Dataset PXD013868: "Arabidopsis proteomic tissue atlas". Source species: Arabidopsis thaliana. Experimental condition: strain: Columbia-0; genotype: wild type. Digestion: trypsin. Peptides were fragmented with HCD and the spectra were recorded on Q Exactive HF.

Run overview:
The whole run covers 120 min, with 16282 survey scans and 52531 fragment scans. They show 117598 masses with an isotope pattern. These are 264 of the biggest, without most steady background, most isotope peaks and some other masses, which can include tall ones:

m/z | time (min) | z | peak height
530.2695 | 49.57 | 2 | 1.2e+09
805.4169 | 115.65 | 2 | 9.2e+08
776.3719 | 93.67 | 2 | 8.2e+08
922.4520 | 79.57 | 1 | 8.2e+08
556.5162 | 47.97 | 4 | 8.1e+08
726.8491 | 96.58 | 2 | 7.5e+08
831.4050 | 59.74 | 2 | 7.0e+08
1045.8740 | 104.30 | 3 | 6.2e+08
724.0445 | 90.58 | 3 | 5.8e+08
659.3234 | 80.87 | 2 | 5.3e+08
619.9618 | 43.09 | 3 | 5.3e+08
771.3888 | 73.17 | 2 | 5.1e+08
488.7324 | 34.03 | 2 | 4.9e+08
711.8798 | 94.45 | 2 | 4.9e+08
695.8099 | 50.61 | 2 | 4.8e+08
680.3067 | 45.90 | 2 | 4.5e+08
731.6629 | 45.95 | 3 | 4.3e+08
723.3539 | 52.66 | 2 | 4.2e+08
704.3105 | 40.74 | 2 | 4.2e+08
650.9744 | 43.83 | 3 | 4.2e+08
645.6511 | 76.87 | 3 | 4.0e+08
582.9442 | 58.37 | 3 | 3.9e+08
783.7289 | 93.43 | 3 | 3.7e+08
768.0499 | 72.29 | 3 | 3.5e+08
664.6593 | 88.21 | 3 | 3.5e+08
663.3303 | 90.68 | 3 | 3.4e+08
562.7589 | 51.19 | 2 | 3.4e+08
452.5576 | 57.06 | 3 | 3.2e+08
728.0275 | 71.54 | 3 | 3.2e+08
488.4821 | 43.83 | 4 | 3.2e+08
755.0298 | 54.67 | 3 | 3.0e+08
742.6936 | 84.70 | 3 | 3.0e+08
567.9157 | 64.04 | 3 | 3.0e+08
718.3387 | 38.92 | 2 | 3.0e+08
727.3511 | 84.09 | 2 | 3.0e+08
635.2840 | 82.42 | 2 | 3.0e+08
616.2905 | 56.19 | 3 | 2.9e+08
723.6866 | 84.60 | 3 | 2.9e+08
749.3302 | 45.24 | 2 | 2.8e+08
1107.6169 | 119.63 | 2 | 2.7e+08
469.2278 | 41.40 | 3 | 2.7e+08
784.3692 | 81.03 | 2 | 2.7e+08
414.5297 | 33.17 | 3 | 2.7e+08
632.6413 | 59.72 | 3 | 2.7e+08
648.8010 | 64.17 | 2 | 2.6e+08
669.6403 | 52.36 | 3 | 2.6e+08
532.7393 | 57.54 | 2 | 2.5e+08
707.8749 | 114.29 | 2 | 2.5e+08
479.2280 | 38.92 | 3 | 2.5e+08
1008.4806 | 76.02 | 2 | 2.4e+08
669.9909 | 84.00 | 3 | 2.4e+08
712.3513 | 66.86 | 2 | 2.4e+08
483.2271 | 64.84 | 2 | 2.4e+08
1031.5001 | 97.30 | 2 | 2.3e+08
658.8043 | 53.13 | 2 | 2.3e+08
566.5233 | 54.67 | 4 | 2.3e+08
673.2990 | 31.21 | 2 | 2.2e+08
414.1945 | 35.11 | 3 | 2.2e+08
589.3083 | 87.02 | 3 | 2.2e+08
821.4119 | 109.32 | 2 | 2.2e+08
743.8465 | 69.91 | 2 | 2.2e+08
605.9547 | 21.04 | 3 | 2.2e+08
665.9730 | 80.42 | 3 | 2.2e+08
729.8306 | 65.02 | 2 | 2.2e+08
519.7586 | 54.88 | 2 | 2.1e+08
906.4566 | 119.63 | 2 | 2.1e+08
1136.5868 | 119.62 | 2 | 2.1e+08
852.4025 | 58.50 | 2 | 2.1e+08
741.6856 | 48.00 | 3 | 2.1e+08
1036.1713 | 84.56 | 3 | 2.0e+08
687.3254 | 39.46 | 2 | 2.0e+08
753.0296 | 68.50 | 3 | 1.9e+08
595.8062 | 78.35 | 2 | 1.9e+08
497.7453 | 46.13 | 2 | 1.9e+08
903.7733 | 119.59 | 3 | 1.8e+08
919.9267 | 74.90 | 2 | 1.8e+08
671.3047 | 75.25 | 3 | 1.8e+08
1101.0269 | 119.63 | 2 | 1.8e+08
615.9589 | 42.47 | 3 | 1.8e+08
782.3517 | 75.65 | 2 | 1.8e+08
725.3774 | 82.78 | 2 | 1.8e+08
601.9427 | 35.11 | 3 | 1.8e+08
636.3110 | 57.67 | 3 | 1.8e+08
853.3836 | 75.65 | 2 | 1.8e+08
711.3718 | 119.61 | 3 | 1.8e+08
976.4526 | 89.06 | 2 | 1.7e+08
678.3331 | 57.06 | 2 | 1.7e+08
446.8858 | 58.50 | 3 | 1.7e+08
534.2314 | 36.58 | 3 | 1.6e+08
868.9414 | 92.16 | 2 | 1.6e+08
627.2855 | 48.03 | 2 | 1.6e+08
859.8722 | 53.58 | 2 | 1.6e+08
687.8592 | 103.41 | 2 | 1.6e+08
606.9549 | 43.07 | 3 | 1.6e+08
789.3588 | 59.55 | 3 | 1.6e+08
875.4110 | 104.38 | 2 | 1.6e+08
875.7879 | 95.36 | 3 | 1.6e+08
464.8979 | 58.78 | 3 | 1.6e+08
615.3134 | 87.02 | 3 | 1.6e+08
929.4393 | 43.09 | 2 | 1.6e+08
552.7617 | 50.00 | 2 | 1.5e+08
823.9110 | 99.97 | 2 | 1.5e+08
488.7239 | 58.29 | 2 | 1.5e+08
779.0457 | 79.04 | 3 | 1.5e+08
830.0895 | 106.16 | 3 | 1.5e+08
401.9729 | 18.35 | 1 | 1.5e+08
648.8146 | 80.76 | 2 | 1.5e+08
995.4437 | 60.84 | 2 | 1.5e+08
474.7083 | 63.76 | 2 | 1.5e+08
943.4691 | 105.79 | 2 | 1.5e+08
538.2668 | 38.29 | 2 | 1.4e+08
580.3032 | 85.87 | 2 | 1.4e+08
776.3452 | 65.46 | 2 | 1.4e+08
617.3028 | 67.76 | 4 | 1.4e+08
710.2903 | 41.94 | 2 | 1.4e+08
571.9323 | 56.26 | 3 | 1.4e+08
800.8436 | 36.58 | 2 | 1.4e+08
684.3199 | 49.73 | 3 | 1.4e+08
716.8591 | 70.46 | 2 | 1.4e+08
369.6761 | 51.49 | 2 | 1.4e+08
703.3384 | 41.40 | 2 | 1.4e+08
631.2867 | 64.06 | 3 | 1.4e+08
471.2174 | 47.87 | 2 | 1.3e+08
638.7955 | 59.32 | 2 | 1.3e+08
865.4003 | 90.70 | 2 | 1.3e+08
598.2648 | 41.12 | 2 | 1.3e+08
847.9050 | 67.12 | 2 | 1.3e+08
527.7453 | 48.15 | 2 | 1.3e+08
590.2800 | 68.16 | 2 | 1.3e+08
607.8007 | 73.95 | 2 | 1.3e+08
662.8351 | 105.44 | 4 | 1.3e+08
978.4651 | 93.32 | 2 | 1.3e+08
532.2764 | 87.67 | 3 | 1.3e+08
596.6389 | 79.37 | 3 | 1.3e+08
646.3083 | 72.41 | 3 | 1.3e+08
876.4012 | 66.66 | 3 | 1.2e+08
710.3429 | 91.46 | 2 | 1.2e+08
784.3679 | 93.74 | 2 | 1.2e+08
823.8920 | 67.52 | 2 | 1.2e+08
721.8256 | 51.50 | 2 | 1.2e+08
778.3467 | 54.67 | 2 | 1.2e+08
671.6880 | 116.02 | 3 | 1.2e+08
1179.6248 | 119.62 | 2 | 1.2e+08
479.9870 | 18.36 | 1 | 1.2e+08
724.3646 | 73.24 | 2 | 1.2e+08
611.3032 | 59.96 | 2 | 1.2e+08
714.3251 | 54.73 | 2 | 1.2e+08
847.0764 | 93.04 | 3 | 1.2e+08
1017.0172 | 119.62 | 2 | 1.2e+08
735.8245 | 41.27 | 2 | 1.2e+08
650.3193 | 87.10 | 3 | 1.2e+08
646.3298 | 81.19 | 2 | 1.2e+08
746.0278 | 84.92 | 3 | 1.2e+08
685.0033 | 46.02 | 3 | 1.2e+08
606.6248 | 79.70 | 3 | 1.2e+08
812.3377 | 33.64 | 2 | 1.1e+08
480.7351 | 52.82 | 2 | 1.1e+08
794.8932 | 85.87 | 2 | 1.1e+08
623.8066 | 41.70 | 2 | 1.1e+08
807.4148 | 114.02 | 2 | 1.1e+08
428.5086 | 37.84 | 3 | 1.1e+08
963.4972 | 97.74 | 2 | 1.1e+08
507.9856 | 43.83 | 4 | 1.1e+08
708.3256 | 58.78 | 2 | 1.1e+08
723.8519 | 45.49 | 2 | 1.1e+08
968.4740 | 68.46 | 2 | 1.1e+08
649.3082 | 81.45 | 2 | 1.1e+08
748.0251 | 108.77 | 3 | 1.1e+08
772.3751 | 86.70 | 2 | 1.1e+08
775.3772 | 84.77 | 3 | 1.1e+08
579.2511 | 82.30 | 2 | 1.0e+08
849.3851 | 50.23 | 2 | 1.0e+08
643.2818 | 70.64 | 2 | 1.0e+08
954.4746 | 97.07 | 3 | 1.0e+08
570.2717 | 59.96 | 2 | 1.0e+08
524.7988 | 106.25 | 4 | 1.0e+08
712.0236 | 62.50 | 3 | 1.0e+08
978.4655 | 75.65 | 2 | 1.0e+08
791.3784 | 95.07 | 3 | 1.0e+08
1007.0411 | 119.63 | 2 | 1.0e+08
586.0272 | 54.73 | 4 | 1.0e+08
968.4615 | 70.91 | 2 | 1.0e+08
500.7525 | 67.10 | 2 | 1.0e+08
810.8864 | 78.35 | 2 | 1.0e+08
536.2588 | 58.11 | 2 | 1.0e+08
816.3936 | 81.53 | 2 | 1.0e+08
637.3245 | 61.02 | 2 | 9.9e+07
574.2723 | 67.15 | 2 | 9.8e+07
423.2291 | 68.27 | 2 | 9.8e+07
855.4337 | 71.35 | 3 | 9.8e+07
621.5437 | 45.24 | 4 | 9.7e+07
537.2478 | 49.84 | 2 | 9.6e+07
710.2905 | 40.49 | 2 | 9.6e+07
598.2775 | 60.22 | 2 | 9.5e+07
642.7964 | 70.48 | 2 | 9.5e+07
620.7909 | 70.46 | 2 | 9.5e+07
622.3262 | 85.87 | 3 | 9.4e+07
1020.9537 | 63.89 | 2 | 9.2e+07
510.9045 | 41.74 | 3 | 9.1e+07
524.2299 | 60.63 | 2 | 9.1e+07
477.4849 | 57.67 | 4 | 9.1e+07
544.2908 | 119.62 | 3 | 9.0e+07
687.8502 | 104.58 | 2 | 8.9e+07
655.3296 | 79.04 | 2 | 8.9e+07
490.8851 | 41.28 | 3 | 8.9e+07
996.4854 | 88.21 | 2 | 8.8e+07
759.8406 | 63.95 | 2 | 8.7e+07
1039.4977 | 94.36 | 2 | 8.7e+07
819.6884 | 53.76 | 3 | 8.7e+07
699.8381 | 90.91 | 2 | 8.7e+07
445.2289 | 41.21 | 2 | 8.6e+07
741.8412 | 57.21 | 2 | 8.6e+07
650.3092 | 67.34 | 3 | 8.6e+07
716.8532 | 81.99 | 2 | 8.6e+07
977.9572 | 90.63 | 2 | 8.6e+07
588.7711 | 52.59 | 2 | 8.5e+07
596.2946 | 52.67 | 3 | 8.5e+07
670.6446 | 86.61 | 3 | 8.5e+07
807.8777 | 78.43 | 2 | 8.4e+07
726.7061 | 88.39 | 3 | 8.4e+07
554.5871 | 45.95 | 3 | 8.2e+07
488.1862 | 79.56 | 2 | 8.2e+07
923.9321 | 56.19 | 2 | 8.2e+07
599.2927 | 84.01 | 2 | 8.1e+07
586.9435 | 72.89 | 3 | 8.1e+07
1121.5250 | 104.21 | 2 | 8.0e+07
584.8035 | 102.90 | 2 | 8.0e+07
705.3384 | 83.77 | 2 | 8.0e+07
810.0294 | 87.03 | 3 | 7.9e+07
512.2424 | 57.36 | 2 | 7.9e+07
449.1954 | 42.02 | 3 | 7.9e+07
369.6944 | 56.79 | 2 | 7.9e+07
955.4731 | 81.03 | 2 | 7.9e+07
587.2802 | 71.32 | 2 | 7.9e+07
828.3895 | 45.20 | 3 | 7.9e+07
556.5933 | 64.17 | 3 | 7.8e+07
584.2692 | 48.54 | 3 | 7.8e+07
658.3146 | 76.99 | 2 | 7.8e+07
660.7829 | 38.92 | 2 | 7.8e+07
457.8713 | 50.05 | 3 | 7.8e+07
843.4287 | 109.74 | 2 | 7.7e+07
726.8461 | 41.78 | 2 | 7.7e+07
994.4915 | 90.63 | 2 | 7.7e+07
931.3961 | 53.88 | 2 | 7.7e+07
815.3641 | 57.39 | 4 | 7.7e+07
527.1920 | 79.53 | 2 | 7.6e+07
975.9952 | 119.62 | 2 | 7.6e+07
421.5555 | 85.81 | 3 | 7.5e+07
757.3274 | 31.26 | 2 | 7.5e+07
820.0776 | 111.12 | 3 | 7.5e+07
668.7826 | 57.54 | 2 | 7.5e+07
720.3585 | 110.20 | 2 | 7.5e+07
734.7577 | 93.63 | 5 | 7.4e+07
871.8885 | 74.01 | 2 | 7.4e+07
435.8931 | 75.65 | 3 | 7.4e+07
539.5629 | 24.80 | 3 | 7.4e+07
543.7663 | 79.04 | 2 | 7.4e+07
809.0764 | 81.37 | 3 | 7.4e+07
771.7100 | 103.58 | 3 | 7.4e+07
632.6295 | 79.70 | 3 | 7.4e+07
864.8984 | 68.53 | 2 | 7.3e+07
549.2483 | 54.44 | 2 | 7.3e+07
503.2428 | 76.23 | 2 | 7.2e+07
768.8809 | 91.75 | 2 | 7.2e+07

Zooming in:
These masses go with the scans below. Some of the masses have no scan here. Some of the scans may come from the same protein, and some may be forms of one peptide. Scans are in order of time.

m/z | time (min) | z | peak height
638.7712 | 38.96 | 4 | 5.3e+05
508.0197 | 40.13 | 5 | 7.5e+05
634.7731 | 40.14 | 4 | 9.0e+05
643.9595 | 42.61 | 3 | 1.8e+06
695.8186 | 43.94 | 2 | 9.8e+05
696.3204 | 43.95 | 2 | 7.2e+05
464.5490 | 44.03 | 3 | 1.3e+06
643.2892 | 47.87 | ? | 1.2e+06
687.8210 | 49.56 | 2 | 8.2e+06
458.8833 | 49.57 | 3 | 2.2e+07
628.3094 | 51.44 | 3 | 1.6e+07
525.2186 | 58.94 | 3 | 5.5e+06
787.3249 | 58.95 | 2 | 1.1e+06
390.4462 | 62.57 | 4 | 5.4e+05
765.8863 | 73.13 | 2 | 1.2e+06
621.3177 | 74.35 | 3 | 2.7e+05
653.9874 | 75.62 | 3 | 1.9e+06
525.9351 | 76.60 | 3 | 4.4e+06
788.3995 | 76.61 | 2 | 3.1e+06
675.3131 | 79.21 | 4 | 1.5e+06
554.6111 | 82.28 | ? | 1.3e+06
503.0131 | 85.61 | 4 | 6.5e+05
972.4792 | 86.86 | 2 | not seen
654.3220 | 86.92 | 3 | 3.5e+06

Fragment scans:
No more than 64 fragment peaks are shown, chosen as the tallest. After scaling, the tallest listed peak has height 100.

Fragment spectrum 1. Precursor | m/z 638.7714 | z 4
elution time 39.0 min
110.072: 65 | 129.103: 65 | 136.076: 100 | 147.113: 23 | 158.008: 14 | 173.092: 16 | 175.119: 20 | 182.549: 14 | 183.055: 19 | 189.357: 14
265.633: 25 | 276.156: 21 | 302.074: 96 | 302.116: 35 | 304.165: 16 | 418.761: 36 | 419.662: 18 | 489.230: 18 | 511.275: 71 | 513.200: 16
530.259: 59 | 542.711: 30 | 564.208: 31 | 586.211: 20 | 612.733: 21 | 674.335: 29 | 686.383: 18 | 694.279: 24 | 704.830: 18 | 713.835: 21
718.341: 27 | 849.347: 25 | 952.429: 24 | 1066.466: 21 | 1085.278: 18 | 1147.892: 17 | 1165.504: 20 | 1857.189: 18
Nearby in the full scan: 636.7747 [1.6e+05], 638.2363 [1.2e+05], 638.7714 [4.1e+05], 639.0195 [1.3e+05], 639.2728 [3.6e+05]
Assignments: 175.119 (y1); 511.275 (y4); 674.335 (y5); 952.429 (y7); 1066.466 (y8); 419.662 (b7²⁺); 564.208 (b10²⁺); 612.733 (b11²⁺); 694.279 (b12²⁺); 704.830 (y11-NH3²⁺); 849.347 (b15-H2O²⁺); 110.072 (immonium H); 136.076 (immonium Y)
ID: M(ox)QHSNSHSSDPYVNDYYHQAR (good)

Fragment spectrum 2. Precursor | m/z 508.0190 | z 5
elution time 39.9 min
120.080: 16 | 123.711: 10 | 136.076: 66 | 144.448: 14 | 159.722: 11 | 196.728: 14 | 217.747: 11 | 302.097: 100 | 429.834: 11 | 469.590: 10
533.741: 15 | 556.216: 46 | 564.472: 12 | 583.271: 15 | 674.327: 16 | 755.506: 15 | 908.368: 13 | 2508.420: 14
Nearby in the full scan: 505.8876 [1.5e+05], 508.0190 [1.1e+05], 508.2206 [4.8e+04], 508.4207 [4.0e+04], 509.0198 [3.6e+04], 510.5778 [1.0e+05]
Assignments: 674.327 (y5); 533.741 (y8²⁺); 583.271 (y9²⁺); 556.216 (b10²⁺); 136.076 (immonium Y)
ID: MQHSNSHSSDPYVNDYYHQAR (tentative)

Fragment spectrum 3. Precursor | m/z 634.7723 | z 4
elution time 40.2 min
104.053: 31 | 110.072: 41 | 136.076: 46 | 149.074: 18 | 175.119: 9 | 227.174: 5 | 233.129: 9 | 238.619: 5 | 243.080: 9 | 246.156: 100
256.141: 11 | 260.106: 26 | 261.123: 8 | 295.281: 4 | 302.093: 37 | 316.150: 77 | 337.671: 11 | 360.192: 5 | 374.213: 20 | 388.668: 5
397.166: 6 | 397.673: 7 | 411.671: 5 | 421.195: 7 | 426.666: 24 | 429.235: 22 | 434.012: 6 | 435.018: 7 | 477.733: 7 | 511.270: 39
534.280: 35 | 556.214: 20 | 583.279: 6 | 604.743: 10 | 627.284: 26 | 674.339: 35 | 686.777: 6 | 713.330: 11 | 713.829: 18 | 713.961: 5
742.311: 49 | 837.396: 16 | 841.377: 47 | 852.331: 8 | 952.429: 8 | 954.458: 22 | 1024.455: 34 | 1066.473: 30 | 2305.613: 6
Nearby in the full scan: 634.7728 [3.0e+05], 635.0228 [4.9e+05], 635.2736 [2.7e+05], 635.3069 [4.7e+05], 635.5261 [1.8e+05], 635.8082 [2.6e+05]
Relative to scan 1, the neutral mass is about 16.00 Da lighter. Recurring here: that scan's y1, y4, y5, y7 and y8. Shifted by that mass, divided by the ion's charge: that scan's b7²⁺ to 411.671, b10²⁺ to 556.214, b11²⁺ to 604.743.
Assignments: 175.119 (y1); 246.156 (y2); 374.213 (y3); 511.270 (y4); 256.141 (y4²⁺); 674.339 (y5); 337.671 (y5²⁺); 837.396 (y6); 952.429 (y7); 1066.473 (y8); 583.279 (y9²⁺); 713.330 (y11²⁺); 260.106 (b2); 397.166 (b3); 411.671 (b7²⁺); 556.214 (b10²⁺); 604.743 (b11²⁺); 243.080 (b2-NH3); 233.129 (int. PY-CO); 261.123 (int. PY); 360.192 (int. PYV); 104.053 (immonium M); 110.072 (immonium H); 136.076 (immonium Y); 713.829 (y11²⁺+i)
ID: MQHSNSHSSDPYVNDYYHQAR (firm)
Likely co-fragmented peptide: SDILVDHEDAR (2+, m/z 635.31): 316.150 (b3); 429.235 (b4); 627.284 (y5); 742.311 (y6); 841.377 (y7); 954.458 (y8); 1024.455 (b9)

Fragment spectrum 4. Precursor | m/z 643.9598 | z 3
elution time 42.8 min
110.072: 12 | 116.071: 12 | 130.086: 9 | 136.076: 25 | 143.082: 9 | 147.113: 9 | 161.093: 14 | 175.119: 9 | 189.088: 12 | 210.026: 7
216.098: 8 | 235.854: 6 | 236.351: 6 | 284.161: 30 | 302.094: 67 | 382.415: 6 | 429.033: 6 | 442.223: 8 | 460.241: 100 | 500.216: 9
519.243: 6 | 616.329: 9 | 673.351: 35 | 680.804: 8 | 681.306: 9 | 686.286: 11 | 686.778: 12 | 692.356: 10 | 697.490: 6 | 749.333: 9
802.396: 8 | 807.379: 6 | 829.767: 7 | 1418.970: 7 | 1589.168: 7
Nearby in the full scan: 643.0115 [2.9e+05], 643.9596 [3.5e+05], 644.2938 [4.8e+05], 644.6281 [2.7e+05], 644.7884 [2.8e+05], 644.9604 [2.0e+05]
Assignments: 147.113 (y1); 460.241 (y4); 616.329 (y6); 673.351 (y7); 802.396 (y8); 680.804 (y12²⁺); 749.333 (y13²⁺); 189.088 (b2); 500.216 (b8²⁺); 686.286 (b12²⁺); 130.086 (y1-NH3); 284.161 (b3-H2O); 161.093 (a2); 110.072 (immonium H); 136.076 (immonium Y); 681.306 (y12²⁺+i)
ID: STLMHHYEEEGGVPSEK (firm)

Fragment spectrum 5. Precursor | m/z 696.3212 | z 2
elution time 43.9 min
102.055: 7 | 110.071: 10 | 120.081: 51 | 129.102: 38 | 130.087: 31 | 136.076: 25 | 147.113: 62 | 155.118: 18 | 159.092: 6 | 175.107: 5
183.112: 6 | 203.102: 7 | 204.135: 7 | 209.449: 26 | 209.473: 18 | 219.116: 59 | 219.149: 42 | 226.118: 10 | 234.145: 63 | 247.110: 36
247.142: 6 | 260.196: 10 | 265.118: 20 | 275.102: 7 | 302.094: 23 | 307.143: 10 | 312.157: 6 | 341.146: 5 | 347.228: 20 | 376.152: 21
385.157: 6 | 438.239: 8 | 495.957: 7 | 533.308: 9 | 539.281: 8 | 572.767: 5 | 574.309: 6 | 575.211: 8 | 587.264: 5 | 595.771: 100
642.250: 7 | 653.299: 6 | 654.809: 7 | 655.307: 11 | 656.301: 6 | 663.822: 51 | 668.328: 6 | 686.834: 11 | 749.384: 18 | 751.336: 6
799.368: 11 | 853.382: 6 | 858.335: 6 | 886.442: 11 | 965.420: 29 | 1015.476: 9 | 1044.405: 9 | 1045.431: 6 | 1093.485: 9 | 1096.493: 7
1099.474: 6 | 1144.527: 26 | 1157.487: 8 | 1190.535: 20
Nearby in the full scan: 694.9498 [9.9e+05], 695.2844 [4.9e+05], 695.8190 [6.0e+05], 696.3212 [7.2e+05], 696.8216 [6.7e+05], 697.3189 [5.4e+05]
Assignments: 147.113 (y1); 234.145 (y2); 347.228 (y3); 533.308 (y4); 749.384 (y6); 886.442 (y7); 1015.476 (y8); 1144.527 (y9); 572.767 (y9²⁺); 247.110 (b2); 376.152 (b3); 642.250 (b5); 858.335 (b7); 1044.405 (b8); 1157.487 (b9); 129.102 (y1-H2O); 130.087 (y1-NH3); 183.112 (b2-CH4SO); 312.157 (b3-CH4SO); 219.116 (a2); 663.822 (p-CH4SO²⁺); 102.055 (immonium E); 110.071 (immonium H); 159.092 (immonium W)
ID: M(ox)VEEHSEWLSK with an M+1 precursor (firm)

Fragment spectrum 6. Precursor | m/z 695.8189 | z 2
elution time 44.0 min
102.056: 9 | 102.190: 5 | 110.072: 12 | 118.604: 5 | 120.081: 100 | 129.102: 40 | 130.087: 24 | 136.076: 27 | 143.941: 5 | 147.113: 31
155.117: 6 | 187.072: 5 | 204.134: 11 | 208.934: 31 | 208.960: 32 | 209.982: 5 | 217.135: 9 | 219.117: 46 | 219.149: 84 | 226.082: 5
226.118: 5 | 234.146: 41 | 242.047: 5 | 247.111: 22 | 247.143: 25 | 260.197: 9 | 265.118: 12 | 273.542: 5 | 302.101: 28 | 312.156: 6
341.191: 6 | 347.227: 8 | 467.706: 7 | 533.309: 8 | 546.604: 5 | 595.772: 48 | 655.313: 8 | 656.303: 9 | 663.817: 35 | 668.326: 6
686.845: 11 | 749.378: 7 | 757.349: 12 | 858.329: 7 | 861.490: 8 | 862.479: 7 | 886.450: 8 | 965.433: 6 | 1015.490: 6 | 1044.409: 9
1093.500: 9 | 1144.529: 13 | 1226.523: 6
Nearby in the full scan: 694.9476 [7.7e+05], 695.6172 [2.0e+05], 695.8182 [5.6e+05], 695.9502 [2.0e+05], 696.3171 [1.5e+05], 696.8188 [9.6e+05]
Assignments: 147.113 (y1); 234.146 (y2); 347.227 (y3); 533.309 (y4); 749.378 (y6); 886.450 (y7); 1015.490 (y8); 1144.529 (y9); 247.111 (b2); 858.329 (b7); 1044.409 (b8); 129.102 (y1-H2O); 130.087 (y1-NH3); 312.156 (b3-CH4SO); 1093.500 (b9-CH4SO); 1226.523 (b10-H2O); 219.117 (a2); 663.817 (p-CH4SO²⁺); 102.056 (immonium E); 110.072 (immonium H)
ID: M(ox)VEEHSEWLSK (firm)

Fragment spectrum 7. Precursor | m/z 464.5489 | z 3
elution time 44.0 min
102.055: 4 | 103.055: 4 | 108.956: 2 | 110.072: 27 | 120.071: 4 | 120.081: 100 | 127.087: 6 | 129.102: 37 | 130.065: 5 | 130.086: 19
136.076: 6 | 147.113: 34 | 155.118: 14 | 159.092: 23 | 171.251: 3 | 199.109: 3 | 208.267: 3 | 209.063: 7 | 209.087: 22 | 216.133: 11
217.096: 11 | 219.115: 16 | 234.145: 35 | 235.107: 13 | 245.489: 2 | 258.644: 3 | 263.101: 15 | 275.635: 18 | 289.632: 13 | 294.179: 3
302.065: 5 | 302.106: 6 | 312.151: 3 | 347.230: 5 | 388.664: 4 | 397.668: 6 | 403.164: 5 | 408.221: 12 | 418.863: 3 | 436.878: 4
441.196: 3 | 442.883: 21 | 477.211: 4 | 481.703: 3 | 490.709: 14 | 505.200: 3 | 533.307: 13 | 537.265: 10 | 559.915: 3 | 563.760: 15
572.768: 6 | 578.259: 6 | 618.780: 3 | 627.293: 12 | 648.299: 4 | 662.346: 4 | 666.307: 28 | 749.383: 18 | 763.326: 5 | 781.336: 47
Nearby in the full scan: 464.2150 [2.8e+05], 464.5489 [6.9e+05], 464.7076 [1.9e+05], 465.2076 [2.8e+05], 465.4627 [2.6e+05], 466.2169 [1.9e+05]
Assignments: 147.113 (y1); 234.145 (y2); 347.230 (y3); 533.307 (y4); 662.346 (y5); 749.383 (y6); 572.768 (y9²⁺); 505.200 (b4); 129.102 (y1-H2O); 130.086 (y1-NH3); 216.133 (y2-H2O); 258.644 (y4-NH3²⁺); 563.760 (y9-H2O²⁺); 441.196 (b4-CH4SO); 578.259 (b5-CH4SO); 219.115 (a2); 442.883 (p-CH4SO³⁺); 403.164 (int. SEW); 102.055 (immonium E); 110.072 (immonium H); 159.092 (immonium W)
ID: M(ox)VEEHSEWLSK with an M+1 precursor (firm)

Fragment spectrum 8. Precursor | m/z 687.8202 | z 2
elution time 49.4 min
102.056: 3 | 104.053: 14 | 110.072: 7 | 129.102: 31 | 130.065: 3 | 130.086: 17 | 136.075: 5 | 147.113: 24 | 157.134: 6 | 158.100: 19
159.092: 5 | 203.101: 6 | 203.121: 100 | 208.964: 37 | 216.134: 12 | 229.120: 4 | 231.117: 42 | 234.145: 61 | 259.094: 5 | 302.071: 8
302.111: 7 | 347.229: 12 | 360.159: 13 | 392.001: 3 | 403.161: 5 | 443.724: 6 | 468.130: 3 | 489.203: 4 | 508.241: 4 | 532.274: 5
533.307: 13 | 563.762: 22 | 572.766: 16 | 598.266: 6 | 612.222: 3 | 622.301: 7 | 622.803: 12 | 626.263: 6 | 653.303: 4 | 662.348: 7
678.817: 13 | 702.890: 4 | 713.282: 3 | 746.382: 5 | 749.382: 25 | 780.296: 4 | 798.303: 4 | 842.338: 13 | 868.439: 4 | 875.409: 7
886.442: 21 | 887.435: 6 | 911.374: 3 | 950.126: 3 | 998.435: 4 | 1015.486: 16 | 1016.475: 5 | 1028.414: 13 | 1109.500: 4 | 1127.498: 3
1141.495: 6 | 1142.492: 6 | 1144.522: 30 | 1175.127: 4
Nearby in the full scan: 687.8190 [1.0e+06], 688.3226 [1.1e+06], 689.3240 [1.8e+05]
Relative to scan 6, the neutral mass is about 16.00 Da lighter. The peaks in common include scan 6's y1, y2, y3, y4, y6, y7, y8 and y9. Shifted by that mass: that scan's b2 to 231.117, b7 to 842.338, b8 to 1028.414.
Assignments: 147.113 (y1); 234.145 (y2); 347.229 (y3); 533.307 (y4); 662.348 (y5); 749.382 (y6); 886.442 (y7); 443.724 (y7²⁺); 1015.486 (y8); 508.241 (y8²⁺); 1144.522 (y9); 572.766 (y9²⁺); 622.301 (y10²⁺); 231.117 (b2); 360.159 (b3); 489.203 (b4); 626.263 (b5); 713.282 (b6); 842.338 (b7); 1028.414 (b8); 1141.495 (b9); 129.102 (y1-H2O); 130.086 (y1-NH3); 216.134 (y2-H2O); 868.439 (y7-H2O); 1127.498 (y9-NH3); 563.762 (y9-H2O²⁺); 203.121 (a2); 598.266 (a5); 678.817 (p-H2O²⁺); 229.120 (int. VE); 259.094 (int. EE); 403.161 (int. SEW); 102.056 (immonium E); 104.053 (immonium M); 110.072 (immonium H); 159.092 (immonium W); 1142.492 (b9+i)
ID: MVEEHSEWLSK (firm)

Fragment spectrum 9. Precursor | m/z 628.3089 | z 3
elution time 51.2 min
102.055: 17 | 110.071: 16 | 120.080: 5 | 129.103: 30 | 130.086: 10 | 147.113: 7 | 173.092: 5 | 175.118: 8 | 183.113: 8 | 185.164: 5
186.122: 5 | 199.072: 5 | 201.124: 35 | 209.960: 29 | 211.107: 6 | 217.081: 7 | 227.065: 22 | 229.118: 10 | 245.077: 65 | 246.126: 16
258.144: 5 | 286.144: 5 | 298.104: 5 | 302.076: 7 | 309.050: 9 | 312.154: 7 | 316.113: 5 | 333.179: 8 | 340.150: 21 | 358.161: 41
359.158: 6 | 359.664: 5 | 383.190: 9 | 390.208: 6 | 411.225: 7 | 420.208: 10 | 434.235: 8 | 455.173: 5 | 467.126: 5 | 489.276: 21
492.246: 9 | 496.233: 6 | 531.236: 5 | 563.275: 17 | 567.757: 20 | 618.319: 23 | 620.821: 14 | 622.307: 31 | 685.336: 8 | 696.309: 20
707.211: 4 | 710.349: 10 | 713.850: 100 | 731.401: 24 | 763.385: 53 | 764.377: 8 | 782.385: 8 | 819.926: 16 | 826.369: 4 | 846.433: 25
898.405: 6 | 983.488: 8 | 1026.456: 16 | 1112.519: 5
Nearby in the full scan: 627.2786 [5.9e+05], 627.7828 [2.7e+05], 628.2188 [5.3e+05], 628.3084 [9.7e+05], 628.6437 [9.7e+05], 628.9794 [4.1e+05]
Assignments: 175.118 (y1); 390.208 (y3); 489.276 (y4); 618.319 (y5); 731.401 (y6); 846.433 (y7); 983.488 (y8); 492.246 (y8²⁺); 1112.519 (y9); 620.821 (y10²⁺); 685.336 (y11²⁺); 713.850 (y12²⁺); 763.385 (y13²⁺); 819.926 (y14²⁺); 245.077 (b2); 358.161 (b3); 227.065 (b2-H2O); 340.150 (b3-H2O); 496.233 (b5-H2O); 567.757 (b10-H2O²⁺); 102.055 (a1); 217.081 (a2); 622.307 (p-H2O³⁺); 201.124 (int. DL-CO); 229.118 (int. DL); 258.144 (int. EK); 110.071 (immonium H)
ID: EDLVGEKEHDLEVQSR (firm)

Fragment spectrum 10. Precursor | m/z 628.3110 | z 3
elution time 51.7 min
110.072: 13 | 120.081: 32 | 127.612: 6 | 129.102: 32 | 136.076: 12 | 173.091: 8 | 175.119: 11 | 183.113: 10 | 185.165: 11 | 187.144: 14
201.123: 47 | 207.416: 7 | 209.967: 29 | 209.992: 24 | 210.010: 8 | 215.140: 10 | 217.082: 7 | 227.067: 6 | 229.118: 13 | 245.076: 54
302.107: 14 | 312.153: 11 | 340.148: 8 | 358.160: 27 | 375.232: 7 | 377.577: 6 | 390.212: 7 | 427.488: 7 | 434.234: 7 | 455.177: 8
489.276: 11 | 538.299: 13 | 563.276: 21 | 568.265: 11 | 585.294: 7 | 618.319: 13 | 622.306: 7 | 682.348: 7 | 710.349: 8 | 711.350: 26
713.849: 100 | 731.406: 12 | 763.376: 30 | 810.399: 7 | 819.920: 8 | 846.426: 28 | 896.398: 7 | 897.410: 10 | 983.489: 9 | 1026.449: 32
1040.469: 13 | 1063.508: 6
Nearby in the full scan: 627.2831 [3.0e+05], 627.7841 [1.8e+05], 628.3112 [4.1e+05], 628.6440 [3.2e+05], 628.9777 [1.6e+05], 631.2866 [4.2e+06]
The same precursor as scan 9. Recurring here: that scan's y4, y5, y6, y7, y8, y12²⁺, y13²⁺ and y14²⁺.
Assignments: 175.119 (y1); 390.212 (y3); 489.276 (y4); 618.319 (y5); 731.406 (y6); 846.426 (y7); 983.489 (y8); 713.849 (y12²⁺); 763.376 (y13²⁺); 819.920 (y14²⁺); 585.294 (y15³⁺); 245.076 (b2); 358.160 (b3); 227.067 (b2-H2O); 340.148 (b3-H2O); 217.082 (a2); 622.306 (p-H2O³⁺); 201.123 (int. DL-CO); 229.118 (int. DL); 110.072 (immonium H)
ID: EDLVGEKEHDLEVQSR (firm)

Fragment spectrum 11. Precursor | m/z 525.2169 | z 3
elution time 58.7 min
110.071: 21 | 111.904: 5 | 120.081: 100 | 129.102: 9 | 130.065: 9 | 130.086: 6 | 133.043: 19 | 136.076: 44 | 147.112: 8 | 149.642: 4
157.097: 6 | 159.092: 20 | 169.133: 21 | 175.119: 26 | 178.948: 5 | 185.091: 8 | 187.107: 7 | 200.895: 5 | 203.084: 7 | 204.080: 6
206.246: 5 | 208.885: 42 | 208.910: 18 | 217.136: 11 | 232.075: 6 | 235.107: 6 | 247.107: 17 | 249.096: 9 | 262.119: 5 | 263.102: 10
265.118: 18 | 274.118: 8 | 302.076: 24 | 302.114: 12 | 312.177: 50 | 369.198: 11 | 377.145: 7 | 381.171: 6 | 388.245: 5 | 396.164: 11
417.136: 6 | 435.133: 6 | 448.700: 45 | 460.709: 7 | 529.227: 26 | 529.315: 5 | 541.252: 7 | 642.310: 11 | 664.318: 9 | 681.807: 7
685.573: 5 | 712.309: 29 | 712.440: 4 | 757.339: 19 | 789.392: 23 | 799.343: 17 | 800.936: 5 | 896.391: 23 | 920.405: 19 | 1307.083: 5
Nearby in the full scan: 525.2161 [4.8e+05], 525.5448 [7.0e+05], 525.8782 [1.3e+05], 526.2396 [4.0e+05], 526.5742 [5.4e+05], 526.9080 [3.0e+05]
Assignments: 175.119 (y1); 312.177 (y2); 541.252 (y5); 712.309 (y8); 799.343 (y9); 896.391 (y10); 448.700 (y10²⁺); 262.119 (b3); 377.145 (b4); 417.136 (int. DWD); 110.071 (immonium H); 120.081 (immonium F); 159.092 (immonium W)
ID: GGFDWDPSGGGGGDHR (firm)
Likely co-fragmented peptide: EYC(cam)AMYDIC(cam)GHR (3+, m/z 525.54): 369.198 (y3); 529.227 (y4); 642.310 (y5); 757.339 (y6); 920.405 (y7)

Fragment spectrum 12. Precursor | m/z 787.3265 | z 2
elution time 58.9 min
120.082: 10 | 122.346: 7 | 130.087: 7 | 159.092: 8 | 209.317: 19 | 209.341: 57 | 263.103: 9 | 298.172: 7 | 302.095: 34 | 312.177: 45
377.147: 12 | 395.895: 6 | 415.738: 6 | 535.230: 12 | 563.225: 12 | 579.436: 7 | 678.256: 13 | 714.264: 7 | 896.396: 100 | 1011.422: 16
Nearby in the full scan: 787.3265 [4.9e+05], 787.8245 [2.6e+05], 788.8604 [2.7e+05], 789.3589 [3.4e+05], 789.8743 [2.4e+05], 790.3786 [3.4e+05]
Same neutral mass as scan 11, in a different charge state and at about the same time. The peaks in common include scan 11's b4, y2 and y10.
Assignments: 312.177 (y2); 896.396 (y10); 1011.422 (y11); 377.147 (b4); 563.225 (b5); 678.256 (b6); 535.230 (a5); 263.103 (int. FD); 120.082 (immonium F); 159.092 (immonium W)
ID: GGFDWDPSGGGGGDHR (good)

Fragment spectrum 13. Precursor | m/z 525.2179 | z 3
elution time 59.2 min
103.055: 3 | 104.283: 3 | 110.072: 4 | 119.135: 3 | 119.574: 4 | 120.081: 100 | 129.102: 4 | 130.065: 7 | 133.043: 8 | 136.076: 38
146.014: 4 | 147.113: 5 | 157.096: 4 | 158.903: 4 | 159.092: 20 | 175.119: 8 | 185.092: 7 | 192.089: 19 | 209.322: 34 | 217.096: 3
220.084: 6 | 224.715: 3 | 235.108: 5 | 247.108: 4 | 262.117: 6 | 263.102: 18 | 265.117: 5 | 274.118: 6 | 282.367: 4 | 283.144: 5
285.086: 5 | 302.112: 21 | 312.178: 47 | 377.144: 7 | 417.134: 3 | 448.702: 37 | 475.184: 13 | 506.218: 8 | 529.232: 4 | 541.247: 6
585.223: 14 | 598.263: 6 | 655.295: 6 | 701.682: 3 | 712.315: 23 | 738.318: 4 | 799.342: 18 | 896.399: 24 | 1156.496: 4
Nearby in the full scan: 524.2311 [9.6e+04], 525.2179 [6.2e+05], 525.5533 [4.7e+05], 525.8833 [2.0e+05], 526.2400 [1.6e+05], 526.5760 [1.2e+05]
Same precursor as scan 11. Recurring here: scan 11's b4, y1, y2, y5, y8, y9, y10 and y10²⁺.
Assignments: 175.119 (y1); 312.178 (y2); 541.247 (y5); 598.263 (y6); 655.295 (y7); 712.315 (y8); 799.342 (y9); 896.399 (y10); 448.702 (y10²⁺); 506.218 (y11²⁺); 262.117 (b3); 377.144 (b4); 157.096 (int. PS-CO); 185.092 (int. PS); 235.108 (int. FD-CO); 263.102 (int. FD); 274.118 (int. DW-CO); 302.112 (int. DW); 110.072 (immonium H); 120.081 (immonium F); 159.092 (immonium W)
ID: GGFDWDPSGGGGGDHR (firm)

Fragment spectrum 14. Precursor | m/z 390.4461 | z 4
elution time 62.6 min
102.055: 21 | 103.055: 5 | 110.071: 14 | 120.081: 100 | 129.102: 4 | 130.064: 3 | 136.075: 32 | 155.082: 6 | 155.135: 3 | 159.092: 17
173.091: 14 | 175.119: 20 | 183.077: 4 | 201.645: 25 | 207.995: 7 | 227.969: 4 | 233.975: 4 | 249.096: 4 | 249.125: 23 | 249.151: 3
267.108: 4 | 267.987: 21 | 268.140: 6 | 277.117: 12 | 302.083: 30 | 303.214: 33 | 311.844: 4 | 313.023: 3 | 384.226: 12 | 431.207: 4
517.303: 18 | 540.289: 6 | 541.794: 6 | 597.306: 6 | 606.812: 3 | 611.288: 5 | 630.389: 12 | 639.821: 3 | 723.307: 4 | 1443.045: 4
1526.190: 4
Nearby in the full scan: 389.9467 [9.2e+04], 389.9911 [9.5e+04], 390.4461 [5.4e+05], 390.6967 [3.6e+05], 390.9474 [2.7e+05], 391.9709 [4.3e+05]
Assignments: 175.119 (y1); 303.214 (y2); 201.645 (y3²⁺); 517.303 (y4); 630.389 (y5); 384.226 (y6²⁺); 541.794 (y8²⁺); 277.117 (b2); 597.306 (y9-H2O²⁺); 249.125 (a2); 249.096 (int. EH-H2O); 267.108 (int. EH); 102.055 (immonium E); 110.071 (immonium H); 120.081 (immonium F); 159.092 (immonium W)
ID: FEAEWEHIDVKR (firm)

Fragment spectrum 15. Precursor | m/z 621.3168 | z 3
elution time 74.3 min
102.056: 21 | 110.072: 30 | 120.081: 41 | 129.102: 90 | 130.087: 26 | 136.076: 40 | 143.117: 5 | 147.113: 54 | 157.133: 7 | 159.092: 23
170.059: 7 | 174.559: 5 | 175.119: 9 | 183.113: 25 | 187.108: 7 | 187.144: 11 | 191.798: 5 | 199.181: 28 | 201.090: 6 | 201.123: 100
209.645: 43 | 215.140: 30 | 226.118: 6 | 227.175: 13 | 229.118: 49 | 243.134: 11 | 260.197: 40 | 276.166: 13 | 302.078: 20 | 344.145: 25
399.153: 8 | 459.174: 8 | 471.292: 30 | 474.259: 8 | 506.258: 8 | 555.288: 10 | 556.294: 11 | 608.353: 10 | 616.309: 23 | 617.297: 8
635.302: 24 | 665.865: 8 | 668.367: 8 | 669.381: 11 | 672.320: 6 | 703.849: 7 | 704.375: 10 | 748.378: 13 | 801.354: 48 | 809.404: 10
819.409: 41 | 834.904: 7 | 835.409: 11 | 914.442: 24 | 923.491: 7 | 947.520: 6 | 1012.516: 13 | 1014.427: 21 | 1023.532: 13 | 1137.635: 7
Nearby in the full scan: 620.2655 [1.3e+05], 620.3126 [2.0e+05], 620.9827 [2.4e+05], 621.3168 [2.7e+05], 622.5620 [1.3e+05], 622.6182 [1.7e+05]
Assignments: 147.113 (y1); 260.197 (y2); 704.375 (y6); 819.409 (y7); 947.520 (y8); 474.259 (y8²⁺); 672.320 (b5); 801.354 (b6); 914.442 (b7); 129.102 (y1-H2O); 130.087 (y1-NH3); 102.056 (a1); 159.092 (immonium W)
ID: EREWAELKDSVEELK with an M+1 precursor (firm)

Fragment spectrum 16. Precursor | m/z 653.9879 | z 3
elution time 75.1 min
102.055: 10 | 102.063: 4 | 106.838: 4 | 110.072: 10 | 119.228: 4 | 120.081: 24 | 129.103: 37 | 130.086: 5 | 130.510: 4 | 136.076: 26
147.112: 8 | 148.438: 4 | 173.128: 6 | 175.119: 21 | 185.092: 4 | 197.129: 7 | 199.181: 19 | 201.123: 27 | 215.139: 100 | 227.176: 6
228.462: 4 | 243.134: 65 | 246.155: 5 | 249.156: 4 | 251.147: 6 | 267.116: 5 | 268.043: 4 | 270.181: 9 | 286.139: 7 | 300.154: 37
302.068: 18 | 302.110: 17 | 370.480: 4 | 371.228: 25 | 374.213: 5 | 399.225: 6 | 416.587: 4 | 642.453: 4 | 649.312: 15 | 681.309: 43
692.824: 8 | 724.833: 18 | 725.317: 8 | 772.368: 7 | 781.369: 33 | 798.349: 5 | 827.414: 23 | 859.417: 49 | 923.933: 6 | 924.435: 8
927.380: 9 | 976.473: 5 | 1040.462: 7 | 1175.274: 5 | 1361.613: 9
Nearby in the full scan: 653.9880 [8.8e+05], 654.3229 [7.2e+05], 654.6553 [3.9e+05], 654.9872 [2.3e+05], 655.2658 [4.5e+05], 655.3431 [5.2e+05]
Assignments: 175.119 (y1); 246.155 (y2); 798.349 (y6); 927.380 (y7); 1040.462 (y8); 1361.613 (y11); 681.309 (y11²⁺); 724.833 (y12²⁺); 781.369 (y13²⁺); 859.417 (y15²⁺); 923.933 (y16²⁺); 243.134 (b2); 300.154 (b3); 399.225 (b4); 976.473 (y8-CH4SO); 649.312 (y11-CH4SO²⁺); 692.824 (y12-CH4SO²⁺); 772.368 (y13-H2O²⁺); 827.414 (y15-CH4SO²⁺); 215.139 (a2); 371.228 (a4); 173.128 (int. LS-CO); 185.092 (int. SP); 201.123 (int. LS); 270.181 (int. GVL); 286.139 (int. EGV); 102.055 (immonium E); 110.072 (immonium H); 120.081 (immonium F); 924.435 (y16²⁺+i)
ID: LEGVLSPSHLEEM(ox)EFAR (firm)

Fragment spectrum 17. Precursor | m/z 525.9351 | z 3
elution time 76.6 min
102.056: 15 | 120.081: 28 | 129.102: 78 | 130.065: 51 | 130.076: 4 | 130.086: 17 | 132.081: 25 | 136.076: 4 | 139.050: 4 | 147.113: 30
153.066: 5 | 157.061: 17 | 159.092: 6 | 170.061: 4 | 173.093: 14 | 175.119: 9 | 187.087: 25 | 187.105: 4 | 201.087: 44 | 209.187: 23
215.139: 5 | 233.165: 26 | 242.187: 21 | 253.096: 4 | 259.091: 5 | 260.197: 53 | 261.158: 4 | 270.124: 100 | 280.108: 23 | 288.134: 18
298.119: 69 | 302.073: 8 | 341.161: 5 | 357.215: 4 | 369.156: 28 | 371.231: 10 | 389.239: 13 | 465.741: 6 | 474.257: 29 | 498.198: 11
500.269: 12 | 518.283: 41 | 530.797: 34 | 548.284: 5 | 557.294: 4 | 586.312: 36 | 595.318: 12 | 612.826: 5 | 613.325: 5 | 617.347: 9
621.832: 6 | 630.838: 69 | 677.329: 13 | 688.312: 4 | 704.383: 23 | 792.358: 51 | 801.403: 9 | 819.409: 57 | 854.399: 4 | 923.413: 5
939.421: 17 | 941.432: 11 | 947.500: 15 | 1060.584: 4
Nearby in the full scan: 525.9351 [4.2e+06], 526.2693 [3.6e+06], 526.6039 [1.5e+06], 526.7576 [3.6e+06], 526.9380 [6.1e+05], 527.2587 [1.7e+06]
Assignments: 147.113 (y1); 260.197 (y2); 389.239 (y3); 518.283 (y4); 617.347 (y5); 704.383 (y6); 819.409 (y7); 947.500 (y8); 474.257 (y8²⁺); 1060.584 (y9); 530.797 (y9²⁺); 595.318 (y10²⁺); 630.838 (y11²⁺); 129.102 (y1-H2O); 130.086 (y1-NH3); 242.187 (y2-H2O); 371.231 (y3-H2O); 500.269 (y4-H2O); 801.403 (y7-H2O); 465.741 (y8-NH3²⁺); 586.312 (y10-H2O²⁺); 621.832 (y11-H2O²⁺); 298.119 (b2-H2O); 369.156 (b3-H2O); 498.198 (b4-H2O); 854.399 (b7-H2O); 941.432 (b8-H2O); 102.056 (a1); 288.134 (a2); 173.093 (int. AE-CO); 201.087 (int. AE); 259.091 (int. EE); 357.215 (int. LKD); 159.092 (immonium W)
ID: EWAELKDSVEELK (firm)
Likely co-fragmented peptide: LFDEMLER (2+, m/z 526.76): 175.119 (y1); 261.158 (b2); 548.284 (y4); 677.329 (y5); 792.358 (y6); 939.421 (y7)

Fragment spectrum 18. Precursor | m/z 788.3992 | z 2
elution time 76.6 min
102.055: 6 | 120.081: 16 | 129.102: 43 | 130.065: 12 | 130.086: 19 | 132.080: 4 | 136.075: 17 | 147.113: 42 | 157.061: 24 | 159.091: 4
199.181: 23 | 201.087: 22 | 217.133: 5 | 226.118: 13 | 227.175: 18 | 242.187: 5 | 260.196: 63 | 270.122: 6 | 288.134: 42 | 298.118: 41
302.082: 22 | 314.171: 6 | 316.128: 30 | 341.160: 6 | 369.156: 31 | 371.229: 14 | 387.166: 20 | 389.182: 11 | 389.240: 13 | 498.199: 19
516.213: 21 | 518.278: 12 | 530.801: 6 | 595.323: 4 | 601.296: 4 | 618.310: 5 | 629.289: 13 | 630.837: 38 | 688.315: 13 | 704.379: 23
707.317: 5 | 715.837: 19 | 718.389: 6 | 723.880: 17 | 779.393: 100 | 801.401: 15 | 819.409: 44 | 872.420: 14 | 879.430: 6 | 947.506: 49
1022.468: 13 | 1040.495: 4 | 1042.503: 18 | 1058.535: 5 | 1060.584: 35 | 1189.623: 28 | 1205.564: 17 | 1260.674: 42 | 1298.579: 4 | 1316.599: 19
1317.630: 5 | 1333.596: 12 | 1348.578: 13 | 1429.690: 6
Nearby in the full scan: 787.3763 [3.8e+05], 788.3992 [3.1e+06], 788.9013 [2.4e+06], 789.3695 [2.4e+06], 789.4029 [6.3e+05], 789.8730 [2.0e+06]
Same neutral mass as scan 17, at another charge and at about the same time. The peaks in common include scan 17's y4, y6, y7, y8, y9, y9²⁺, y10²⁺ and y11²⁺.
Assignments: 147.113 (y1); 260.196 (y2); 389.240 (y3); 518.278 (y4); 704.379 (y6); 819.409 (y7); 947.506 (y8); 1060.584 (y9); 530.801 (y9²⁺); 1189.623 (y10); 595.323 (y10²⁺); 1260.674 (y11); 630.837 (y11²⁺); 723.880 (y12²⁺); 316.128 (b2); 387.166 (b3); 516.213 (b4); 629.289 (b5); 872.420 (b7); 1058.535 (b9); 1316.599 (b11); 1429.690 (b12); 129.102 (y1-H2O); 130.086 (y1-NH3); 242.187 (y2-H2O); 371.229 (y3-H2O); 801.401 (y7-H2O); 298.118 (b2-H2O); 369.156 (b3-H2O); 498.199 (b4-H2O); 1040.495 (b9-H2O); 1298.579 (b11-H2O); 102.055 (a1); 288.134 (a2); 601.296 (a5); 779.393 (p-H2O²⁺); 201.087 (int. AE); 314.171 (int. AEL); 159.091 (immonium W)
ID: EWAELKDSVEELK (firm)

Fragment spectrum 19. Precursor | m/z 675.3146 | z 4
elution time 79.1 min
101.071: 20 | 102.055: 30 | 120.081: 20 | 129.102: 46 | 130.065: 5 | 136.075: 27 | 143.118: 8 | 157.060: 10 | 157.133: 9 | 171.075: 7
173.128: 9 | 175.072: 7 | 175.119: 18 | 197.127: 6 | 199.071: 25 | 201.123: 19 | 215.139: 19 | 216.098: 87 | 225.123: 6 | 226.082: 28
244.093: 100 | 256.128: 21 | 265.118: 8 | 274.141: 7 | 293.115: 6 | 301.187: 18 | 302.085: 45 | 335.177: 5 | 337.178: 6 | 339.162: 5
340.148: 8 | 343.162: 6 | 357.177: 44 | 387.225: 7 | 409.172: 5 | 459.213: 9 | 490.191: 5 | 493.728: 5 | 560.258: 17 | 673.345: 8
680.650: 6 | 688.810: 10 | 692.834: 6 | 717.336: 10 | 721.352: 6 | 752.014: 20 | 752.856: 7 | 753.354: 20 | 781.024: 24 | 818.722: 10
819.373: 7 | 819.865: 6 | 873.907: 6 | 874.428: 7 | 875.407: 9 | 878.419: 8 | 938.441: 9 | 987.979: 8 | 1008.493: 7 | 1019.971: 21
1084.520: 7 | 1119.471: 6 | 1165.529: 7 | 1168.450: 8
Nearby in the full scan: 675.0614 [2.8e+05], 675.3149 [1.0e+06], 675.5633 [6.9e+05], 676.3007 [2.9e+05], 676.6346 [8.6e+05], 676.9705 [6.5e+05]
Assignments: 175.119 (y1); 459.213 (y3); 560.258 (y4); 673.345 (y5); 337.178 (y5²⁺); 225.123 (y5³⁺); 875.407 (y7); 1119.471 (y9); 688.810 (y12²⁺); 752.856 (y13²⁺); 938.441 (y16²⁺); 1019.971 (y17²⁺); 752.014 (y19³⁺); 781.024 (y20³⁺); 818.722 (y21³⁺); 244.093 (b2); 357.177 (b3); 987.979 (y17-CH4SO²⁺); 226.082 (b2-H2O); 339.162 (b3-H2O); 340.148 (b3-NH3); 216.098 (a2); 157.060 (int. SS-H2O); 173.128 (int. LS-CO); 175.072 (int. SS); 197.127 (int. LT-H2O); 201.123 (int. LS); 215.139 (int. LT); 265.118 (int. YE-CO); 293.115 (int. YE); 101.071 (immonium Q); 102.055 (immonium E); 136.075 (immonium Y); 753.354 (y13²⁺+i)
ID: NELSSQYEEIKASVDESDLTHM(ox)R with an M+1 precursor (firm)

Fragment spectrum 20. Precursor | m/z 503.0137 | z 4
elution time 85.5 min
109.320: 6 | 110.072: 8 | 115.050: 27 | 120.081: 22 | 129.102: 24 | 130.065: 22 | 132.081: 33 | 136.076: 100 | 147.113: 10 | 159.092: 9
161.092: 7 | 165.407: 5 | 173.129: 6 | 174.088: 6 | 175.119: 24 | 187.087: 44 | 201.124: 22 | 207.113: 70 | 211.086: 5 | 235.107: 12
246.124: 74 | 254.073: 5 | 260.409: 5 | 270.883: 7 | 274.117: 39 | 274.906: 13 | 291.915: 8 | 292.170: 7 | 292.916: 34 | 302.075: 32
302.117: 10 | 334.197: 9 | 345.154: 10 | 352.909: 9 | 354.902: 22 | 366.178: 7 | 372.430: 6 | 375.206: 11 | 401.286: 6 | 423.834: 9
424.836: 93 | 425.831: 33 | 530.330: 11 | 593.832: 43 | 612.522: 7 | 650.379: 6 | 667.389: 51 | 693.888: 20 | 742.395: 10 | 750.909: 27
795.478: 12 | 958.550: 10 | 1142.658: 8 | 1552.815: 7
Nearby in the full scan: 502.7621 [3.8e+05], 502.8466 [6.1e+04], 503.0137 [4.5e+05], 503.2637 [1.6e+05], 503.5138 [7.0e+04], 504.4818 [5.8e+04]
Assignments: 175.119 (y1); 401.286 (y3); 530.330 (y4); 667.389 (y5); 334.197 (y5²⁺); 795.478 (y6); 958.550 (y7); 593.832 (y9²⁺); 650.379 (y10²⁺); 693.888 (y11²⁺); 750.909 (y12²⁺); 274.117 (b2); 345.154 (b3); 742.395 (y12-NH3²⁺); 246.124 (a2); 173.129 (int. SL-CO); 201.124 (int. SL); 207.113 (int. AY-CO); 235.107 (int. AY); 110.072 (immonium H); 136.076 (immonium Y); 159.092 (immonium W)
ID: SWAYNSLDLYKHELLR with an M+1 precursor (firm)

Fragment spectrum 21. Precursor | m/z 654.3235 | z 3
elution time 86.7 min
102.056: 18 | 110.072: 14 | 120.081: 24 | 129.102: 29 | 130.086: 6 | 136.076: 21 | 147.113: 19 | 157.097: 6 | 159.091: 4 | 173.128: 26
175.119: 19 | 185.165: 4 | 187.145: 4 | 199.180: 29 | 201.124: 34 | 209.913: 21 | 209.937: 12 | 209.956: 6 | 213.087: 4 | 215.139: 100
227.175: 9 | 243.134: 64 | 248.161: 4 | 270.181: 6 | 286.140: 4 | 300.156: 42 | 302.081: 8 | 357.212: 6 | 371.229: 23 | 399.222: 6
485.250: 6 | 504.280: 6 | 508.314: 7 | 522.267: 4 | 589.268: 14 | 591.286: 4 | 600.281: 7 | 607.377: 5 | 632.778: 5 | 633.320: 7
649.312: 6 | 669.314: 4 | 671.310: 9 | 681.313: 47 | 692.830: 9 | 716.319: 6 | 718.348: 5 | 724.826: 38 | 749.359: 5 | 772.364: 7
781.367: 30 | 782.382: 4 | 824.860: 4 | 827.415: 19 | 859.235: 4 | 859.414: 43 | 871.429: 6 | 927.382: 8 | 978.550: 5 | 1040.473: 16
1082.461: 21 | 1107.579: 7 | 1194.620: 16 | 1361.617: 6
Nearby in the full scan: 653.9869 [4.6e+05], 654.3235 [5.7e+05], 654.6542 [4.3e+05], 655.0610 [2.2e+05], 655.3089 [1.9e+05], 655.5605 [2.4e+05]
Assignments: 175.119 (y1); 522.267 (y4); 927.382 (y7); 1040.473 (y8); 589.268 (y9²⁺); 632.778 (y10²⁺); 1361.617 (y11); 681.313 (y11²⁺); 724.826 (y12²⁺); 781.367 (y13²⁺); 859.414 (y15²⁺); 243.134 (b2); 300.156 (b3); 399.222 (b4); 649.312 (y11-CH4SO²⁺); 692.830 (y12-CH4SO²⁺); 716.319 (y12-NH3²⁺); 772.364 (y13-H2O²⁺); 827.415 (y15-CH4SO²⁺); 215.139 (a2); 371.229 (a4); 129.102 (int. GV-CO); 157.097 (int. GV); 173.128 (int. LS-CO); 201.124 (int. LS); 270.181 (int. GVL); 286.140 (int. EGV); 357.212 (int. GVLS); 102.056 (immonium E); 110.072 (immonium H); 120.081 (immonium F)
ID: LEGVLSPSHLEEM(ox)EFAR with an M+1 precursor (firm)

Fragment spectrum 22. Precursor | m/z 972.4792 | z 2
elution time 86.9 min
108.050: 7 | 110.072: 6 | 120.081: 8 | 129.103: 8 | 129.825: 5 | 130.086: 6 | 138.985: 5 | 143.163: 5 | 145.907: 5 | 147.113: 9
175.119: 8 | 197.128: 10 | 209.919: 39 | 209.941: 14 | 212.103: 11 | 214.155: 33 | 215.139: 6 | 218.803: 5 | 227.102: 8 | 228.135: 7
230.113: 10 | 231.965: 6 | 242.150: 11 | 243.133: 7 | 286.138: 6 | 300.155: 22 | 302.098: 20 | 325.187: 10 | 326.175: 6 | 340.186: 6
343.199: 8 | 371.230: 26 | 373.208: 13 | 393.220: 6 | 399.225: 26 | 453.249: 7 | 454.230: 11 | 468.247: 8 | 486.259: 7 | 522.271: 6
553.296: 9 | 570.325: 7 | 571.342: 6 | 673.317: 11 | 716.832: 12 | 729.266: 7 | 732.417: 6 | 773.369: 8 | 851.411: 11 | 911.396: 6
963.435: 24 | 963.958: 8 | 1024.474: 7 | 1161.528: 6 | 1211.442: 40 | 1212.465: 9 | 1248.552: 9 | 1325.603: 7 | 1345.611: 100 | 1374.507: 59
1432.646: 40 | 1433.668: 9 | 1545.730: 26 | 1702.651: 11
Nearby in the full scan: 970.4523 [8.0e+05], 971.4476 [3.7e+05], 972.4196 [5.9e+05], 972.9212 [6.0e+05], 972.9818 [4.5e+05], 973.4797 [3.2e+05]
Against scan 16, the neutral mass is about 16.00 Da lighter. Shared peaks include scan 16's b2, b3, b4 and y1. Shifted by that mass, divided by the ion's charge: scan 16's y7 to 911.396, y8 to 1024.474, y11 to 1345.611, y11²⁺ to 673.317, y12²⁺ to 716.832.
Assignments: 175.119 (y1); 393.220 (y3); 522.271 (y4); 911.396 (y7); 1024.474 (y8); 1161.528 (y9); 1248.552 (y10); 1345.611 (y11); 673.317 (y11²⁺); 1432.646 (y12); 716.832 (y12²⁺); 1545.730 (y13); 773.369 (y13²⁺); 851.411 (y15²⁺); 243.133 (b2); 300.155 (b3); 399.225 (b4); 215.139 (a2); 371.230 (a4); 963.958 (p-NH3²⁺); 286.138 (int. EGV); 110.072 (immonium H); 120.081 (immonium F)
ID: LEGVLSPSHLEEMEFAR (firm)

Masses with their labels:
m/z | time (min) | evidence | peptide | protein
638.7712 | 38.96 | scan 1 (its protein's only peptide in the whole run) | M(ox)QHSNSHSSDPYVNDYYHQAR | PAT1H2 (rests on one peptide)
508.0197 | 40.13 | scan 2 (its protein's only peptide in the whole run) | MQHSNSHSSDPYVNDYYHQAR (uncertain) | PAT1H2, if the peptide is right (rests on one peptide)
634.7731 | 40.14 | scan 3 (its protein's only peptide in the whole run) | MQHSNSHSSDPYVNDYYHQAR | PAT1H2 (rests on one peptide)
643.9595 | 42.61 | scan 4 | STLMHHYEEEGGVPSEK | CRWN4
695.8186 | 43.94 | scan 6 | M(ox)VEEHSEWLSK | CRWN4
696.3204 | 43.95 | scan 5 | M(ox)VEEHSEWLSK with an M+1 precursor | CRWN4
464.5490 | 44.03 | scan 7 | M(ox)VEEHSEWLSK with an M+1 precursor | CRWN4
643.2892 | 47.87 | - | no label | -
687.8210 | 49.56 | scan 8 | MVEEHSEWLSK | CRWN4
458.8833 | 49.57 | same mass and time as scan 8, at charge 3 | MVEEHSEWLSK | CRWN4
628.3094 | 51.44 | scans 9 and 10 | EDLVGEKEHDLEVQSR | CRWN4
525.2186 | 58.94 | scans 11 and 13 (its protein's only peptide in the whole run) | GGFDWDPSGGGGGDHR | CTR1 (rests on one peptide)
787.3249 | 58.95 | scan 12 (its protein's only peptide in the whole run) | GGFDWDPSGGGGGDHR | CTR1 (rests on one peptide)
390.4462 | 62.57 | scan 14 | FEAEWEHIDVKR | CRWN4
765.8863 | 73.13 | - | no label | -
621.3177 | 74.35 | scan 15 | EREWAELKDSVEELK with an M+1 precursor | CRWN4
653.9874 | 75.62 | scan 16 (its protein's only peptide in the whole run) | LEGVLSPSHLEEM(ox)EFAR | TAF5 (rests on one peptide)
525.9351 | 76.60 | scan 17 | EWAELKDSVEELK | CRWN4
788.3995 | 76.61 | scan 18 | EWAELKDSVEELK | CRWN4
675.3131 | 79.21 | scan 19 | NELSSQYEEIKASVDESDLTHM(ox)R with an M+1 precursor | CRWN4
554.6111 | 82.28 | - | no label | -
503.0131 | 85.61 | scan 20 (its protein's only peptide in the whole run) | SWAYNSLDLYKHELLR with an M+1 precursor | TAF5 (rests on one peptide)
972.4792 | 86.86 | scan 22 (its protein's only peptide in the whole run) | LEGVLSPSHLEEMEFAR | TAF5 (rests on one peptide)
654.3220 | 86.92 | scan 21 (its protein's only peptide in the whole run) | LEGVLSPSHLEEM(ox)EFAR with an M+1 precursor | TAF5 (rests on one peptide)

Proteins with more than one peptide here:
- Scans 4, 5, 6, 7, 8, 9, 10, 14, 15, 17, 18 and 19: 7 peptides of Protein CROWDED NUCLEI 4 (CRWN4, Q9FLH0). These scans cover residues 88-110, 399-414, 531-542, 599-609, 697-711 and 834-850 of its 1010 residues.
- Scans 16, 20, 21 and 22: 2 peptides of Transcription initiation factor TFIID subunit 5 (TAF5, Q6S7B0). These scans cover residues 76-91 and 135-151 of its 669 residues.